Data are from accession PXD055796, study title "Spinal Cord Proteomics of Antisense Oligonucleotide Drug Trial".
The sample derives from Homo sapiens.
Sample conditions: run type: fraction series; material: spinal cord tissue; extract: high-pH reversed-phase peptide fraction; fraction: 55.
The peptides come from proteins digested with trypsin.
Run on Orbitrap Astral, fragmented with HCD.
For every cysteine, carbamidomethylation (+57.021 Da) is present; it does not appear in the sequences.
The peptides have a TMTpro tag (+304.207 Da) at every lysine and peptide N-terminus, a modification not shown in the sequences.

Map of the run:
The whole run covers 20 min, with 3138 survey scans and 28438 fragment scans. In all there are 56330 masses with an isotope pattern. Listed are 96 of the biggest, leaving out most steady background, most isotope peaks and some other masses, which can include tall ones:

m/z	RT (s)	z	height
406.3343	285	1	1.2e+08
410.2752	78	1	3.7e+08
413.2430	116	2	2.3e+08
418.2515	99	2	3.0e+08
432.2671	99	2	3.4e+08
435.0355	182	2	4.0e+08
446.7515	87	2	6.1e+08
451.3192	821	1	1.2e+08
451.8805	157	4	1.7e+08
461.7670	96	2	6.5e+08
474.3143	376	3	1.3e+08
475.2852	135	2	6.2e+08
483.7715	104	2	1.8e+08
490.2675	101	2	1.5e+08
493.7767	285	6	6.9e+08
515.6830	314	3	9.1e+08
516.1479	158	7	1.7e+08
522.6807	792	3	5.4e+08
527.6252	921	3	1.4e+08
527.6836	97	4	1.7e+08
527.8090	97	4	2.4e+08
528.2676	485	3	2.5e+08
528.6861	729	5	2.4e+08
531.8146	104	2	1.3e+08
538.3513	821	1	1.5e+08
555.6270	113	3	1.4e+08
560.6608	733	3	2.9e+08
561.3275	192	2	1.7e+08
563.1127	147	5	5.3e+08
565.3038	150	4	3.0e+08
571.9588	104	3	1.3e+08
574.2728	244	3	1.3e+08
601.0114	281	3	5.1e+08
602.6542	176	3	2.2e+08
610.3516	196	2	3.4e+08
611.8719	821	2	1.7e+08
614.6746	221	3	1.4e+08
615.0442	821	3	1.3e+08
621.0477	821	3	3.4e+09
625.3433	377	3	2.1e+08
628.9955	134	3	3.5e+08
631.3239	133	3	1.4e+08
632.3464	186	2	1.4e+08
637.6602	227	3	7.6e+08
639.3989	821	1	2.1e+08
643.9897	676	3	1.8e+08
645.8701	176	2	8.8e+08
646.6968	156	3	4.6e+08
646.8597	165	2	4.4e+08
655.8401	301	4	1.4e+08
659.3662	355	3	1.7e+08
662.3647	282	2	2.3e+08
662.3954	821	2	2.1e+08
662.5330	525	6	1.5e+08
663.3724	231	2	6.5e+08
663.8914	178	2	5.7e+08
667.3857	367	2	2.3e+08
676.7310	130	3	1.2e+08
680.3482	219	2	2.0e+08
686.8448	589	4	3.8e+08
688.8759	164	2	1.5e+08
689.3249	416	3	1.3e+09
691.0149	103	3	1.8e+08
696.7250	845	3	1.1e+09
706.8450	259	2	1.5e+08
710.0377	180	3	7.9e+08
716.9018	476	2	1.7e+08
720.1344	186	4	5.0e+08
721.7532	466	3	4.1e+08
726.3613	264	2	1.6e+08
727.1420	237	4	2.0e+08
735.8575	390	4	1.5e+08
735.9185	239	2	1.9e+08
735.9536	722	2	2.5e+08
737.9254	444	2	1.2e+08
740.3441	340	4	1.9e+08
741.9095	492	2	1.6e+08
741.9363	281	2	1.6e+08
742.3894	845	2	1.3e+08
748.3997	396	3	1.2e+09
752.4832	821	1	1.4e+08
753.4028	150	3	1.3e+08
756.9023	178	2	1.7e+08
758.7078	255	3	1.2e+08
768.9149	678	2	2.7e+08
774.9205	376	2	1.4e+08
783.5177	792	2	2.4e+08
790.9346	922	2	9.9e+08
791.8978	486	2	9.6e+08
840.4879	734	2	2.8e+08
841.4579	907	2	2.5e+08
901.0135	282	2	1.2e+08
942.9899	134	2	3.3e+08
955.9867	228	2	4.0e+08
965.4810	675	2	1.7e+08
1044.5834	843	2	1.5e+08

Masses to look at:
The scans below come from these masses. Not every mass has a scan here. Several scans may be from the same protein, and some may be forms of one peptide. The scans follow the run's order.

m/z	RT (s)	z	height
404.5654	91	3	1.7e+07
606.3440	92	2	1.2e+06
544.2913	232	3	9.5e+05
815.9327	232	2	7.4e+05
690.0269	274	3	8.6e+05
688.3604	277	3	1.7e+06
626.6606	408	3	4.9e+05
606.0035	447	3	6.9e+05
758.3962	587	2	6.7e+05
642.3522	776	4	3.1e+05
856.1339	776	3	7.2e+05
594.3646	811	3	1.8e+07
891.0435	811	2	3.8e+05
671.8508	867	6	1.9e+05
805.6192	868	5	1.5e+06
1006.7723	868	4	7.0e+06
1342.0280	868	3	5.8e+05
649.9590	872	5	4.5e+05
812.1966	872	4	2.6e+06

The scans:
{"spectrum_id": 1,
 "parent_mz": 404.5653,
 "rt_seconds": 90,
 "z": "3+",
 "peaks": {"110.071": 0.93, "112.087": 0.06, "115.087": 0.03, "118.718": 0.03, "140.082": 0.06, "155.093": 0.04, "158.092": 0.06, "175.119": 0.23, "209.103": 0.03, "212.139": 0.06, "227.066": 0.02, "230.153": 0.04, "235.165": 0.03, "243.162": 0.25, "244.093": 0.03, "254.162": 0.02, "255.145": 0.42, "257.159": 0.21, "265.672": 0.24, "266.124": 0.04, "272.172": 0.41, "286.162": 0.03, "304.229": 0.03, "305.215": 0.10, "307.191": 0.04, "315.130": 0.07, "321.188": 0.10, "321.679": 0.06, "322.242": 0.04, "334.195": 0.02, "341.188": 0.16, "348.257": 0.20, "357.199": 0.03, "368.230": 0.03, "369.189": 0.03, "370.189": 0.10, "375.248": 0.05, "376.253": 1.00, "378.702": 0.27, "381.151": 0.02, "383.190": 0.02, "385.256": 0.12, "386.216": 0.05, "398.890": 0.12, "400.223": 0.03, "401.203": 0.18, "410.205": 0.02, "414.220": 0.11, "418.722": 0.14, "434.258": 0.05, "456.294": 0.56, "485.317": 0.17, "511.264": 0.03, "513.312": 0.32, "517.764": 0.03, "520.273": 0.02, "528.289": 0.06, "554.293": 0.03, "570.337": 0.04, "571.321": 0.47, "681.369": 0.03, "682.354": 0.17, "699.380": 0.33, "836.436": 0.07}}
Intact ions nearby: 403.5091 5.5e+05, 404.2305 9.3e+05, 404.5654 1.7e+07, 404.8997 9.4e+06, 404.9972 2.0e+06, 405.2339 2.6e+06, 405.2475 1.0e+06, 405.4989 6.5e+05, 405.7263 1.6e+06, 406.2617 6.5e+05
Peptide matches:
- AHQDALPR | 99%
Peak identities: imm. H (110.071) | imm. R-NH3 (112.087) | y1-NH3 (158.092) | y1 (175.119) | internal-QD (244.093) | y2-H2O (254.162) | y2-NH3 (255.145) | b2²⁺ (257.159) | internal-HQ (266.124) | y2 (272.172) | y5²⁺ (286.162) | cleaved tag (305.215) | internal-QDA (315.130) | b3²⁺ (321.188) | y6-H2O²⁺ (341.188) | a1 (348.257) | y3-NH3 (368.230) | b4-NH3²⁺ (370.189) | b1 (376.253) | b4²⁺ (378.702) | internal-HQD (381.151) | y3 (385.256) | parent-NH3³⁺ (398.890) | y7-NH3²⁺ (410.205) | b5²⁺ (414.220) | y7²⁺ (418.722) | y4 (456.294) | a2 (485.317) | b2 (513.312) | y5-NH3 (554.293) | y5 (571.321) | y6-H2O (681.369) | y6-NH3 (682.354) | y6 (699.380) | y7 (836.436)

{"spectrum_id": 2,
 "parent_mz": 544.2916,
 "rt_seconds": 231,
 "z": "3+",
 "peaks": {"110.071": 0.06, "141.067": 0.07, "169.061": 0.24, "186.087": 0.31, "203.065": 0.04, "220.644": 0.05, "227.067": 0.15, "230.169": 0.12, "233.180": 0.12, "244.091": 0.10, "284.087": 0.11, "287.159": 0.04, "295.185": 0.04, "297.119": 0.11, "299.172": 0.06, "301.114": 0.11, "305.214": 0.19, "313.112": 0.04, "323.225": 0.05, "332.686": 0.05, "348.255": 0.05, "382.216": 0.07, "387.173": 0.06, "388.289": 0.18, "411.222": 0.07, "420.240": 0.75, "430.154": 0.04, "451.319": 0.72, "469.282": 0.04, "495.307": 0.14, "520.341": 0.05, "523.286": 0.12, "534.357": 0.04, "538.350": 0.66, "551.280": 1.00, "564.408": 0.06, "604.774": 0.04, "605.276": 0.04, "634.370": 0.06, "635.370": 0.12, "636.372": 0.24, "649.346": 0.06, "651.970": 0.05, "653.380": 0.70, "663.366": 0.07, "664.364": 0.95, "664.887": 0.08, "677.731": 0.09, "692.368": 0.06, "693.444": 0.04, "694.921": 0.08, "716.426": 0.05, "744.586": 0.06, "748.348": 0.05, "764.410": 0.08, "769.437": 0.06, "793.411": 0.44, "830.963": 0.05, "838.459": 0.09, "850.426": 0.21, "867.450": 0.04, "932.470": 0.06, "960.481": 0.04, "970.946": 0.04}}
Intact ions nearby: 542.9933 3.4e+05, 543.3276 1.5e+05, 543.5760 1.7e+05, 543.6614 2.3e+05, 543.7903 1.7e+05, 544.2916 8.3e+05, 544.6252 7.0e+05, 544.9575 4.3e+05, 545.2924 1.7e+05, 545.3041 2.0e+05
Peptide matches:
- DMLEGQDSK | 99%
Peak identities: internal-GQ (186.087) | internal-DS (203.065) | internal-QD (244.091) | internal-GQD (301.114) | cleaved tag (305.214) | y4-H2O²⁺ (382.216) | y5-NH3²⁺ (411.222) | b1 (420.240) | internal-EGQD (430.154) | y1 (451.319) | y2-H2O (520.341) | a2 (523.286) | y2 (538.350) | b2 (551.280) | y3-H2O (635.370) | a3 (636.372) | y3 (653.380) | b3 (664.364) | y4-NH3 (764.410) | b4 (793.411) | y5 (838.459) | b5 (850.426) | b6-H2O (960.481)

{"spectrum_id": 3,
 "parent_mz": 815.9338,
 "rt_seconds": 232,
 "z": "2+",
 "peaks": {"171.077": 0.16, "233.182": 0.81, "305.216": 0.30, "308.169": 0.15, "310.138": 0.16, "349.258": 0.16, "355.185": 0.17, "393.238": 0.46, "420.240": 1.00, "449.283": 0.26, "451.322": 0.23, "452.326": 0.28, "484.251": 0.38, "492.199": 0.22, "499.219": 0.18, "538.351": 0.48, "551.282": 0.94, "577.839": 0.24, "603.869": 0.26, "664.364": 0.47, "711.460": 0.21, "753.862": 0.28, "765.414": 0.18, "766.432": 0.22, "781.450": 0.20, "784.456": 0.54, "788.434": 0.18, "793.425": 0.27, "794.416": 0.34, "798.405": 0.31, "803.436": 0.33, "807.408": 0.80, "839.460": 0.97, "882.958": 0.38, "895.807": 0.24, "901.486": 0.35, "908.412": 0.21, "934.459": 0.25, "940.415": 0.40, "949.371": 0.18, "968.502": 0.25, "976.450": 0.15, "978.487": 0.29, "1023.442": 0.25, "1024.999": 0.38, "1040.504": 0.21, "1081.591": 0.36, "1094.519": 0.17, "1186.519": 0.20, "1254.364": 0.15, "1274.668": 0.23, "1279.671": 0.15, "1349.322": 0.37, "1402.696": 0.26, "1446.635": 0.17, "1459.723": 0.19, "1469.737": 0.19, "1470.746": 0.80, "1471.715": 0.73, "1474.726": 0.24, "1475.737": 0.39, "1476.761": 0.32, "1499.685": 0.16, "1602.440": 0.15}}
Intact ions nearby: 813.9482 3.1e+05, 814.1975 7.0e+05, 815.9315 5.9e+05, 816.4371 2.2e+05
The same neutral mass as scan 2, in a different charge state and at about the same time. Recurring here: that scan's b1, b2, b3, y1 and y2.
Peptide matches:
- DMLEGQDSK | 99%
Peak identities: cleaved tag (305.216) | b1 (420.240) | y1 (451.322) | y6²⁺ (484.251) | y2 (538.351) | b2 (551.282) | b3 (664.364) | parent-NH3²⁺ (807.408) | b6 (978.487)

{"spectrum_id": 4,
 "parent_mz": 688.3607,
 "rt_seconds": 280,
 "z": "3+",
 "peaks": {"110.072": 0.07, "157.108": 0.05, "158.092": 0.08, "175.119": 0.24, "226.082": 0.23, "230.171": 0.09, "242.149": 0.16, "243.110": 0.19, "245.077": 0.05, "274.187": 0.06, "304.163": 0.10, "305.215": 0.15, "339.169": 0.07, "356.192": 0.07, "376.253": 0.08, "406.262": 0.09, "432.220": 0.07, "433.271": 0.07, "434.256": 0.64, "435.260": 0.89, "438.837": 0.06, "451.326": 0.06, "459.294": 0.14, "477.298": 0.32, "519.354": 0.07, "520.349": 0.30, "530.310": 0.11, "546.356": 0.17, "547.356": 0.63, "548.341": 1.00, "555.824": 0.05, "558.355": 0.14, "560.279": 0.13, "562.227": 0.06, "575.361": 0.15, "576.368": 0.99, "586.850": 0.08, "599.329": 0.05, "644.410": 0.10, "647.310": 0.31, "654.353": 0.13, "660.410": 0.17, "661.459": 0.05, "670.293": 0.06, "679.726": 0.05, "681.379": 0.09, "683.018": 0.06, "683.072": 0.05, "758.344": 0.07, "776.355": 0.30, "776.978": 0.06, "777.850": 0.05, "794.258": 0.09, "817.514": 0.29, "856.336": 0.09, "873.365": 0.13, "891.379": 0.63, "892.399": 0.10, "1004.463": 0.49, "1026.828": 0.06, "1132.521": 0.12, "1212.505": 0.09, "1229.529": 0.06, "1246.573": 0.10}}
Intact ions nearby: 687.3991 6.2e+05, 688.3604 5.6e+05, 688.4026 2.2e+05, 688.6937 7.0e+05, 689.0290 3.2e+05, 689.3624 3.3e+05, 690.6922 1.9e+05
Peptide matches:
- ATVLQNQLDESQQER | 99%
Peak identities: y1-H2O (157.108) | y1-NH3 (158.092) | y1 (175.119) | internal-LQ (242.149) | internal-QN (243.110) | internal-DE (245.077) | y2 (304.163) | cleaved tag (305.215) | internal-LQN (356.192) | b1 (376.253) | y3 (432.220) | b2-H2O (459.294) | b2 (477.298) | b3-H2O (558.355) | y4 (560.279) | b3 (576.368) | y5 (647.310) | y6-H2O (758.344) | y6 (776.355) | b5 (817.514) | y7-H2O (873.365) | y7 (891.379) | y8 (1004.463) | y9 (1132.521) | y10-NH3 (1229.529) | y10 (1246.573)

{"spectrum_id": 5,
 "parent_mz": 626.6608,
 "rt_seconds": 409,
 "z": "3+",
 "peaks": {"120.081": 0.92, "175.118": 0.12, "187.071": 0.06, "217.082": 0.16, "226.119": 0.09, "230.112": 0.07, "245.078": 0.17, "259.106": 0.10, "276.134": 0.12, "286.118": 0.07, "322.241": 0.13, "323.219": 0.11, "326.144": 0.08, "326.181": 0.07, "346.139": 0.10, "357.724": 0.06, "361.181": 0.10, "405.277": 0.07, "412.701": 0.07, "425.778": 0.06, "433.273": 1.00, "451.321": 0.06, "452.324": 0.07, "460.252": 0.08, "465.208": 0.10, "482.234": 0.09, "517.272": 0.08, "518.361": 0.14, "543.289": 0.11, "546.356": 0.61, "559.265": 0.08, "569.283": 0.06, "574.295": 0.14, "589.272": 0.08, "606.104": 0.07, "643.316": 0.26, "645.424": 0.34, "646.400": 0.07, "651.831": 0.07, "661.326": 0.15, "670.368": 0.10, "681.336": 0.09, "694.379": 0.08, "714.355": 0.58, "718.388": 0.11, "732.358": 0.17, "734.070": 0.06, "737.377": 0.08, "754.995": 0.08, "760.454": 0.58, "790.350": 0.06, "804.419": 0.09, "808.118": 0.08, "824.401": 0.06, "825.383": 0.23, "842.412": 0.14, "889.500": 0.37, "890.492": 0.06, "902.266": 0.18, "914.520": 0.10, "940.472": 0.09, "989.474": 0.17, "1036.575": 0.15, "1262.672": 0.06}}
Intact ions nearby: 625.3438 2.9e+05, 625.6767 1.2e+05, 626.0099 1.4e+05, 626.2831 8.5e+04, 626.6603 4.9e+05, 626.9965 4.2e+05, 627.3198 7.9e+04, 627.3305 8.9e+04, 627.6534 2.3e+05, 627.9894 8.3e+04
Peptide matches: no peptide assigned

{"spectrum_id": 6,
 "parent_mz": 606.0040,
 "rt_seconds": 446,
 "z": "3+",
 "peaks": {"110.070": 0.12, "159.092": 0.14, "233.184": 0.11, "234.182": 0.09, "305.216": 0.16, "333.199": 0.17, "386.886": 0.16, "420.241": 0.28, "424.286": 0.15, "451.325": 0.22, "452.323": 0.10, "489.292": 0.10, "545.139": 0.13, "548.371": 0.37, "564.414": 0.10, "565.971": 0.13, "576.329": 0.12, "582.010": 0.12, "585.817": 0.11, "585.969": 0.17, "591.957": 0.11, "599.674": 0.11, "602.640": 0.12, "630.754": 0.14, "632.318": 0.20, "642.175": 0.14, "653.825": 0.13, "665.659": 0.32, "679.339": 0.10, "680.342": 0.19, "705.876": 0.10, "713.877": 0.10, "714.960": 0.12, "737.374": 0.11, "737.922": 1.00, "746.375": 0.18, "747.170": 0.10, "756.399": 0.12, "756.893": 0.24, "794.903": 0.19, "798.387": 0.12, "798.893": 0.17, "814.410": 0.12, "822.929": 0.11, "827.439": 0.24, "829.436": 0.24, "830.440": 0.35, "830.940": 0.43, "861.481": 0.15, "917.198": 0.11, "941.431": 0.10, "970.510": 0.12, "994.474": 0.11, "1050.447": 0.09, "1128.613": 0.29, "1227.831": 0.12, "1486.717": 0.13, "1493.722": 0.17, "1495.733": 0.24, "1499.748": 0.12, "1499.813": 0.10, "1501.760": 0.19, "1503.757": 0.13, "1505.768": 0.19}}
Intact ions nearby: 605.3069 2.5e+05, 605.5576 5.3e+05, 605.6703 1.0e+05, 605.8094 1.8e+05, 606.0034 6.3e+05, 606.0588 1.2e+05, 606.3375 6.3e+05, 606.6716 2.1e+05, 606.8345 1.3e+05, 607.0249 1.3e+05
Peptide matches:
- FWCWQRPK | 90%
Peak identities: imm. W (159.092) | cleaved tag (305.216) | a1 (424.286) | y1 (451.325) | y2 (548.371) | b3 (798.387)

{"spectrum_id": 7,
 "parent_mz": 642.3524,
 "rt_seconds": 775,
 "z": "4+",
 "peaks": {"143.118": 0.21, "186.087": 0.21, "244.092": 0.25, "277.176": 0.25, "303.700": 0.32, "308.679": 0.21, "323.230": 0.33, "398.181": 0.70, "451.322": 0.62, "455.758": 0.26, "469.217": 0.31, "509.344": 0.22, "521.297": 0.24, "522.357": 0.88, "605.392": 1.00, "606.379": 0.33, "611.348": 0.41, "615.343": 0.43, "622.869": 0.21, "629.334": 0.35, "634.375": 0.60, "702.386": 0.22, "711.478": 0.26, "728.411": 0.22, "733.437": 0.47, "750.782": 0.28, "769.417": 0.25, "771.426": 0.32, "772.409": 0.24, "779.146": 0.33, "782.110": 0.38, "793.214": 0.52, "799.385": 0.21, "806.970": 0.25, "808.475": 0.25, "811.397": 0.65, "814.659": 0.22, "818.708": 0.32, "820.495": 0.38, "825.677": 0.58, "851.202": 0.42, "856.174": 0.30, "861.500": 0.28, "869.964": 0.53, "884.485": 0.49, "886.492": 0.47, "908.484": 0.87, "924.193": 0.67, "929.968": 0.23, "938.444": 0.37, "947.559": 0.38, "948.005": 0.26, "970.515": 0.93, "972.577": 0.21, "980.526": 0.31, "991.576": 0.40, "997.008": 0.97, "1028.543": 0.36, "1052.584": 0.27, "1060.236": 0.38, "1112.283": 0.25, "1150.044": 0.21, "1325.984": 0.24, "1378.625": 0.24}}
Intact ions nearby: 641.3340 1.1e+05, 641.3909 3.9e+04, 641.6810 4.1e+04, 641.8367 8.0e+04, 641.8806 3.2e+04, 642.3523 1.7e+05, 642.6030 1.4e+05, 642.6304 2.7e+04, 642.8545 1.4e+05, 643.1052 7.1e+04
Peptide matches:
- DTLVQGLNEAGDDLEAVAK | 90%
Peak identities: y1 (451.322) | b2 (521.297) | y2 (522.357) | a3 (606.379) | y9²⁺ (611.348) | b3 (634.375) | b4 (733.437) | b5 (861.500) | y15-H2O²⁺ (908.484)

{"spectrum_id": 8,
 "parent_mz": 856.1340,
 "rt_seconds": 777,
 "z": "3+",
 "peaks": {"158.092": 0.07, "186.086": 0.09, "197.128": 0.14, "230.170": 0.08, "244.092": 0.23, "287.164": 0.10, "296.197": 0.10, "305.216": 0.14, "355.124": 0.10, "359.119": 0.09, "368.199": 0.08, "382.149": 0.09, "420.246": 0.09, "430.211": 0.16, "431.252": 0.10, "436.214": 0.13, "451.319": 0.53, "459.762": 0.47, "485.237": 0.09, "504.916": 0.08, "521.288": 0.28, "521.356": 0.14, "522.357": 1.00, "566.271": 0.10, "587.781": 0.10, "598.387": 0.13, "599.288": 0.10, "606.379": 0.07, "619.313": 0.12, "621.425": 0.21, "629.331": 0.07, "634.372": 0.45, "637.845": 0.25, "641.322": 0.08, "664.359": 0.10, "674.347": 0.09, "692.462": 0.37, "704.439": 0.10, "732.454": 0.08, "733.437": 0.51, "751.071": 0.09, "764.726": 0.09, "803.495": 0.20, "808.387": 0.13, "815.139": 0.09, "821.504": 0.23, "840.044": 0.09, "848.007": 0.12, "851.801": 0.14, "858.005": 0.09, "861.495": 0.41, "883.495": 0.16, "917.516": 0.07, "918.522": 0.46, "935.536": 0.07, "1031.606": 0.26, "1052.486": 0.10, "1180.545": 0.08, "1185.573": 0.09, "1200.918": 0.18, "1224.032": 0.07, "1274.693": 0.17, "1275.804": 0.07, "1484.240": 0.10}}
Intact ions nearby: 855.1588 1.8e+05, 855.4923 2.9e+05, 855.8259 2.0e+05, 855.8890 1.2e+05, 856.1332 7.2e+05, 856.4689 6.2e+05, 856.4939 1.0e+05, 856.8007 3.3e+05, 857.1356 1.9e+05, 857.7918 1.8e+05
The same neutral mass as scan 7, at another charge and at about the same time. The peaks in common include that scan's b2, b3, b4, b5, y1 and y2.
Peptide matches:
- DTLVQGLNEAGDDLEAVAK | 99%
Peak identities: internal-QG-CO (158.092) | internal-QG (186.086) | internal-NE (244.092) | cleaved tag (305.216) | internal-AGDD (359.119) | b1 (420.246) | y1 (451.319) | b2 (521.288) | y2 (522.357) | a3 (606.379) | y3 (621.425) | b3 (634.372) | y10-H2O²⁺ (637.845) | y4 (692.462) | b4 (733.437) | y5-H2O (803.495) | y5 (821.504) | b5 (861.495) | b6 (918.522) | b7 (1031.606) | b9 (1274.693)

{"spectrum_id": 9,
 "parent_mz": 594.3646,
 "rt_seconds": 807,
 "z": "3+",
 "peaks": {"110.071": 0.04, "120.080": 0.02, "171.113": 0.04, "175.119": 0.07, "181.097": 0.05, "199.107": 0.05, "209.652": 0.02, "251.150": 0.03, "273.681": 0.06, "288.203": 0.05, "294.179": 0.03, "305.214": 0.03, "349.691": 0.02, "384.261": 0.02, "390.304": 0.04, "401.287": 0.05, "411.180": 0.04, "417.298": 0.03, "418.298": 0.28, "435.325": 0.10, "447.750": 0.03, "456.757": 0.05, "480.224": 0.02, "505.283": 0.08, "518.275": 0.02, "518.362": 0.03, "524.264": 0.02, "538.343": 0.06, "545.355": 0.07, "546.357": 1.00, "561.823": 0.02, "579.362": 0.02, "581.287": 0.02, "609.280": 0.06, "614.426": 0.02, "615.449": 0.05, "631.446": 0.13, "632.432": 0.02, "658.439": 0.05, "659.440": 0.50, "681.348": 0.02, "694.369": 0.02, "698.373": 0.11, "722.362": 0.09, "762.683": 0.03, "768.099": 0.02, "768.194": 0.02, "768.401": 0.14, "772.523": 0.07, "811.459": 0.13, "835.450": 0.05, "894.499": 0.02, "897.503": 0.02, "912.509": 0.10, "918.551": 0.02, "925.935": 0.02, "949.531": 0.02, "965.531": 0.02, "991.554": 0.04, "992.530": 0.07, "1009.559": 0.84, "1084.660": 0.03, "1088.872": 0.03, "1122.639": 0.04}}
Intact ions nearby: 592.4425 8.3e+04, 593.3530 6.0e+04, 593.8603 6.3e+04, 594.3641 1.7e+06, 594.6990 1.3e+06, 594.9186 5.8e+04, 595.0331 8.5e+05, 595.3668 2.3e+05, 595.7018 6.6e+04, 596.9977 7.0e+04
Peptide matches:
- LQIIPTLCHLLR | 99%
Peak identities: imm. H (110.071) | internal-PT-CO (171.113) | y1 (175.119) | internal-PT-H2O (181.097) | internal-PT (199.107) | internal-HL (251.150) | y2 (288.203) | cleaved tag (305.214) | y5²⁺ (349.691) | y3-NH3 (384.261) | a1 (390.304) | y3 (401.287) | internal-LCH (411.180) | b1 (418.298) | y7-H2O²⁺ (447.750) | y7²⁺ (456.757) | y8²⁺ (505.283) | a2 (518.362) | internal-LCHL (524.264) | y4 (538.343) | b2 (546.357) | y9²⁺ (561.823) | internal-PTLCH (609.280) | a3 (631.446) | b3 (659.440) | y5-NH3 (681.348) | y5 (698.373) | internal-PTLCHL (722.362) | b4 (772.523) | y6 (811.459) | y7-H2O (894.499) | y7 (912.509) | y8-H2O (991.554) | y8-NH3 (992.530) | y8 (1009.559) | y9 (1122.639)

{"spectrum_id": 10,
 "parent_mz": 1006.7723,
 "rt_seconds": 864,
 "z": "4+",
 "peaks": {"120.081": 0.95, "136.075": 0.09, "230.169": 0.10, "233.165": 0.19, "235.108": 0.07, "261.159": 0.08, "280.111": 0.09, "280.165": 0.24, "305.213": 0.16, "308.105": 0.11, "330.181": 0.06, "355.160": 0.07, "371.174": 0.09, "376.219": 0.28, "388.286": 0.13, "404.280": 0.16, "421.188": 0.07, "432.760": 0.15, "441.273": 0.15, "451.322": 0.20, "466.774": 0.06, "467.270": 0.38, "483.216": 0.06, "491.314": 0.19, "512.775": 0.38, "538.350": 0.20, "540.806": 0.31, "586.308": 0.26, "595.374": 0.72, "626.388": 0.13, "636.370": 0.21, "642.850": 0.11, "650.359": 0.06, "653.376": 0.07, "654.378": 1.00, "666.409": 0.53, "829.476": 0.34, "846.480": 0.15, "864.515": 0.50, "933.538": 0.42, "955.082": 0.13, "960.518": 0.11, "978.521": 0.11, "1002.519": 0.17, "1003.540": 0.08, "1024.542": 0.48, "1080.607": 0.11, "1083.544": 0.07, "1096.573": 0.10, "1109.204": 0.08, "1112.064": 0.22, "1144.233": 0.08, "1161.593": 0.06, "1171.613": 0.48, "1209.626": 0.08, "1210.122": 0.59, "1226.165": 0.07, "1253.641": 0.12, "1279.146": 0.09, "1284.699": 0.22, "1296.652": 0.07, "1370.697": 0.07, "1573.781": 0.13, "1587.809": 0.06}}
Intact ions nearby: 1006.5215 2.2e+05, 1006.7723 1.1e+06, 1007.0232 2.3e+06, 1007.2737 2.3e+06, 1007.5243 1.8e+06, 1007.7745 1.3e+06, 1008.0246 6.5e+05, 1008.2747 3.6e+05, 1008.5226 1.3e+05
Peptide matches:
- VSYPLCFIFSSPVGCKPEQQMMYAGSK | 99%
Peak identities: imm. F (120.081) | imm. Y (136.075) | internal-FI-CO (233.165) | internal-FS (235.108) | internal-FI (261.159) | internal-CF-CO (280.111) | cleaved tag (305.213) | internal-CF (308.105) | internal-PEQ (355.160) | internal-PLC (371.174) | b1 (404.280) | internal-LCF (421.188) | y1 (451.322) | internal-PEQQ (483.216) | b2 (491.314) | y2 (538.350) | y3 (595.374) | a3 (626.388) | b3-H2O (636.370) | internal-GCK (650.359) | b3 (654.378) | y4 (666.409) | y5 (829.476) | internal-PVGCK (846.480) | b5 (864.515) | y6 (960.518) | parent-NH3⁴⁺ (1002.519) | y12²⁺ (1003.540) | b6 (1024.542) | y13²⁺ (1083.544) | y14²⁺ (1112.064) | y15²⁺ (1161.593) | b7 (1171.613) | y16²⁺ (1210.122) | b16²⁺ (1226.165) | y17²⁺ (1253.641) | b8 (1284.699) | y19²⁺ (1370.697) | y11 (1573.781) | b11-H2O (1587.809)

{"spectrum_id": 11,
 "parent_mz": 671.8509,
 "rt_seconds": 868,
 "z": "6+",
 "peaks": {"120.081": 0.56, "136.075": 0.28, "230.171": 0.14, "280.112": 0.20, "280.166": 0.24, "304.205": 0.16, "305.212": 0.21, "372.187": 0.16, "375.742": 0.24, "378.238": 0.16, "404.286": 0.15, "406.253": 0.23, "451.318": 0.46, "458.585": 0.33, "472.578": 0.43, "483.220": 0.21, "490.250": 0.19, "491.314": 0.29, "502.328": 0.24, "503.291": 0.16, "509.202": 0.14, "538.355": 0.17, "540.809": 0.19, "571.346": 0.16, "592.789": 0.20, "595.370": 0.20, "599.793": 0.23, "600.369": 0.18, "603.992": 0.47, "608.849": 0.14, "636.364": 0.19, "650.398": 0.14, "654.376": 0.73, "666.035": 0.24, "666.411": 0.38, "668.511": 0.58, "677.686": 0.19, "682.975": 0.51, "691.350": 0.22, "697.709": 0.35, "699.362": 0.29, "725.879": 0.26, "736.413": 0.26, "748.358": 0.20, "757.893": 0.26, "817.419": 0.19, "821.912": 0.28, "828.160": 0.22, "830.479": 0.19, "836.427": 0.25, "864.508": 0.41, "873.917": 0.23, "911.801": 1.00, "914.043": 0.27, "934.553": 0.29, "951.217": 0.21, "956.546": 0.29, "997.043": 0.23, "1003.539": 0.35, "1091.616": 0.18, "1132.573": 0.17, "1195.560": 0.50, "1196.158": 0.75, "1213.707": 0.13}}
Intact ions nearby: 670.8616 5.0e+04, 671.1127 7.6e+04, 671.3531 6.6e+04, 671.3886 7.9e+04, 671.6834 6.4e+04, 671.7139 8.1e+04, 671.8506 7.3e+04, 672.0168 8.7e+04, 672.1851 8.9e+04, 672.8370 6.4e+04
Peptide matches:
- VSYPLCFIFSSPVGCKPEQQMMYAGSK selected as M+2 | 90%
Peak identities: imm. F (120.081) | imm. Y (136.075) | cleaved tag (305.212) | b1 (404.286) | y1 (451.318) | internal-PEQQ (483.220) | b2 (491.314) | y2 (538.355) | y3 (595.370) | b3-H2O (636.364) | b3 (654.376) | y4 (666.411) | parent-H2O⁶⁺ (668.511) | b5 (864.508) | y12²⁺ (1003.539)

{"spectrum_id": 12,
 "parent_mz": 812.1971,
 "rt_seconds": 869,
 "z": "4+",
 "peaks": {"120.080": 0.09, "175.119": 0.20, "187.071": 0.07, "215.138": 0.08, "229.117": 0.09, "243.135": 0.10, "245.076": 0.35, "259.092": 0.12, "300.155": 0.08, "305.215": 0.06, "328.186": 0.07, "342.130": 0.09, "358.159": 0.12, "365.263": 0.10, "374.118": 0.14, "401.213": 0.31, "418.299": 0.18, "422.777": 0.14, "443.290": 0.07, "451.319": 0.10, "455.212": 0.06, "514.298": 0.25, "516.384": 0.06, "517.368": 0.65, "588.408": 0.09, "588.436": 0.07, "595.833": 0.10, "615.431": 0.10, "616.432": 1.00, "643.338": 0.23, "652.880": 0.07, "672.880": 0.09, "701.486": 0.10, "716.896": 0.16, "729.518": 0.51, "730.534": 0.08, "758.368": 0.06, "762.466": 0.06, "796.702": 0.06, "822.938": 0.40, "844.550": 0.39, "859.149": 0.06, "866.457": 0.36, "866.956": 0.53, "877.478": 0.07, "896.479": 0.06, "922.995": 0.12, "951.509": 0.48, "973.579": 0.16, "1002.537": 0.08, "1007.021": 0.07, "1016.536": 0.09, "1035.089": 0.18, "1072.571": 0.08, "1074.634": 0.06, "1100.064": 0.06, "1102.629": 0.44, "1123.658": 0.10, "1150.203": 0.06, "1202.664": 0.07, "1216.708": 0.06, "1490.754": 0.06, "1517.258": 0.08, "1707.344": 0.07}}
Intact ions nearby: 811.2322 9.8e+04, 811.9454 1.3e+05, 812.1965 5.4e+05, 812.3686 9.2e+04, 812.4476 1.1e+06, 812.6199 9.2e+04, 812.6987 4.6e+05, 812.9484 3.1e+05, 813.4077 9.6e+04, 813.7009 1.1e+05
Peptide matches:
- LVVLDEELEGISPDELKDELPER | 99%
Peak identities: y1 (175.119) | internal-EG (187.071) | internal-EL-CO (215.138) | internal-LD (229.117) | internal-EL (243.135) | internal-DE (245.076) | internal-EE (259.092) | internal-LEG (300.155) | cleaved tag (305.215) | internal-VLD (328.186) | internal-PDE (342.130) | internal-LDE (358.159) | internal-DEE (374.118) | y3 (401.213) | b1 (418.299) | internal-PDEL (455.212) | y4 (514.298) | b2 (517.368) | a3 (588.436) | y7²⁺ (595.833) | b3 (616.432) | y5 (643.338) | y9²⁺ (716.896) | b4 (729.518) | y6 (758.368) | y11²⁺ (822.938) | b5 (844.550) | y12²⁺ (866.457) | y12²⁺ iso1 (866.956) | y13²⁺ (922.995) | y14²⁺ (951.509) | b6 (973.579) | internal-PDELKD (1002.537) | y15-H2O²⁺ (1007.021) | y16²⁺ (1072.571) | a7 (1074.634) | b7 (1102.629)

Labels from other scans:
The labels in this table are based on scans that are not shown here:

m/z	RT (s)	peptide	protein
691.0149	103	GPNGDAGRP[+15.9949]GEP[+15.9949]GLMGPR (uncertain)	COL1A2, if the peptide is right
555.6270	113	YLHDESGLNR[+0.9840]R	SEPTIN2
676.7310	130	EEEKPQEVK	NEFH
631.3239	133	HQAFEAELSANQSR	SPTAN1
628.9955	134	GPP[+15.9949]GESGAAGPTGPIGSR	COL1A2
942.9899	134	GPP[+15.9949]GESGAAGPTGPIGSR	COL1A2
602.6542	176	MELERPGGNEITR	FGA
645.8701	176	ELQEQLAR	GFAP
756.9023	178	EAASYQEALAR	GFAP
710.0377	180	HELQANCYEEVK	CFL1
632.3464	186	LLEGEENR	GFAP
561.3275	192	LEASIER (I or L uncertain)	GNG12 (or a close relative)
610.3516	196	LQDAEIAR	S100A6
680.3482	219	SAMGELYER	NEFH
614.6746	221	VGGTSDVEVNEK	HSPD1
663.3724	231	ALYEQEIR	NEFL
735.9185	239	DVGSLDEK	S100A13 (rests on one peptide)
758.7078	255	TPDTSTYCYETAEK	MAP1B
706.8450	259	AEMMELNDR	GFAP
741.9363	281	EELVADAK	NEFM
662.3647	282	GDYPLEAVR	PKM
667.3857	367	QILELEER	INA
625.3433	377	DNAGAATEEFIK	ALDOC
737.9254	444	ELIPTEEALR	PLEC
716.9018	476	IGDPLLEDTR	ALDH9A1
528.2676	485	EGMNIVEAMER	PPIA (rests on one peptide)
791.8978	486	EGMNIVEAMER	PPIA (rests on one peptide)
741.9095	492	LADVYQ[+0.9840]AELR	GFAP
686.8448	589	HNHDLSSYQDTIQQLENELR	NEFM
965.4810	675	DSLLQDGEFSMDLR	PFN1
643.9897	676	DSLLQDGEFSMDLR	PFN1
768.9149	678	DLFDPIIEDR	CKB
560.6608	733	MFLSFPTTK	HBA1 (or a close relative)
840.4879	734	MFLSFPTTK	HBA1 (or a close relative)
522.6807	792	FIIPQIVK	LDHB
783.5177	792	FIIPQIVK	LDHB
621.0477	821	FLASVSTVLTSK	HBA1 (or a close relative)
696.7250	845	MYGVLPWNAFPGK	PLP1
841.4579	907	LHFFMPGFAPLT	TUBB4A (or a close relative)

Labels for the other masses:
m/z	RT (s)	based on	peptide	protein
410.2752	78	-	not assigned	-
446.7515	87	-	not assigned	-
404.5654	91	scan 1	AHQDALPR	CRAT
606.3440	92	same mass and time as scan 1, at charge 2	AHQDALPR	CRAT
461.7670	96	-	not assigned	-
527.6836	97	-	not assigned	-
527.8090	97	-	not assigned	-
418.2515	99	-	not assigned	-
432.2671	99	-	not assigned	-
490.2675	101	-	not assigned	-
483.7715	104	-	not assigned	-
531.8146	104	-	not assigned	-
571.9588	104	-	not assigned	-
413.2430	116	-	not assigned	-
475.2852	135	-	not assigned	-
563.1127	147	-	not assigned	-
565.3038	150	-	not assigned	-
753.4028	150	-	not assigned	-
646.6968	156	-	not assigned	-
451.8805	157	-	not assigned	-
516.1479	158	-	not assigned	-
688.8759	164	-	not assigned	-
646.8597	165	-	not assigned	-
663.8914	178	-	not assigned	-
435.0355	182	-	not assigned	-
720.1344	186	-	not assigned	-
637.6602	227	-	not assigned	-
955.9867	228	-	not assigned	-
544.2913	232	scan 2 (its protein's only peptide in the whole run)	DMLEGQDSK	WDR37 (rests on one peptide)
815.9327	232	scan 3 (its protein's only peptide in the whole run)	DMLEGQDSK	WDR37 (rests on one peptide)
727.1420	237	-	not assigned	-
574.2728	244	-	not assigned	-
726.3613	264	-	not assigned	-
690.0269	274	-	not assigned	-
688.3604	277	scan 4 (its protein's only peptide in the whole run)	ATVLQNQLDESQQER	CALCOCO1 (rests on one peptide)
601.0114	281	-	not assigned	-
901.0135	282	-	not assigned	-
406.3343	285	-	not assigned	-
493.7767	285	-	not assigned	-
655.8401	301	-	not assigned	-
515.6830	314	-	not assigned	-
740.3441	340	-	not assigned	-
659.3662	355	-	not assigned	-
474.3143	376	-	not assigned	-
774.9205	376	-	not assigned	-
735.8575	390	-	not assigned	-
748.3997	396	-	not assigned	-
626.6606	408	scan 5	not assigned	-
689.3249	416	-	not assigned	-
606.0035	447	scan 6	FWCWQRPK	GSDME
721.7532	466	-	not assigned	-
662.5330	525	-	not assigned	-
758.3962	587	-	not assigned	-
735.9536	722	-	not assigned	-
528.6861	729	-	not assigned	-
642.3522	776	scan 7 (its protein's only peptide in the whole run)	DTLVQGLNEAGDDLEAVAK	BZW2 (rests on one peptide)
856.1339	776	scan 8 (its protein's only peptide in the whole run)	DTLVQGLNEAGDDLEAVAK	BZW2 (rests on one peptide)
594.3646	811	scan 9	LQIIPTLCHLLR	GSDME
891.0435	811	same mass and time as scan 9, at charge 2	LQIIPTLCHLLR	GSDME
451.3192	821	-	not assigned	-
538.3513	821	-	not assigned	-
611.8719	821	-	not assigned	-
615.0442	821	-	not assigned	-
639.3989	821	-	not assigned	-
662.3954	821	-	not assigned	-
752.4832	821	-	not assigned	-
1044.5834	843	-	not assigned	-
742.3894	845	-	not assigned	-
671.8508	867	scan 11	VSYPLCFIFSSPVGCKPEQQMMYAGSK selected as M+2	GMFB (or a close relative)
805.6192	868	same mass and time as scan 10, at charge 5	VSYPLCFIFSSPVGCKPEQQMMYAGSK	GMFB (or a close relative)
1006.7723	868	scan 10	VSYPLCFIFSSPVGCKPEQQMMYAGSK	GMFB (or a close relative)
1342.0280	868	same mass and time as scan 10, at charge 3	VSYPLCFIFSSPVGCKPEQQMMYAGSK	GMFB (or a close relative)
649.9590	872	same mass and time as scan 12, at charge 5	LVVLDEELEGISPDELKDELPER	GMFB
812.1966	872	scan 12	LVVLDEELEGISPDELKDELPER	GMFB
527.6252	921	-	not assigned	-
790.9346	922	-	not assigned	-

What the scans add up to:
- Scans 6 and 9: 2 peptides of Gasdermin-E (GSDME, O60443). These scans cover residues 43-50 and 410-421 of its 496 residues.
- Scans 10, 11 and 12: 2 peptides of Glia maturation factor beta (GMFB, P60983). These scans cover residues 42-64 and 82-108 of its 142 residues. 1 of the peptides could also come from a close relative.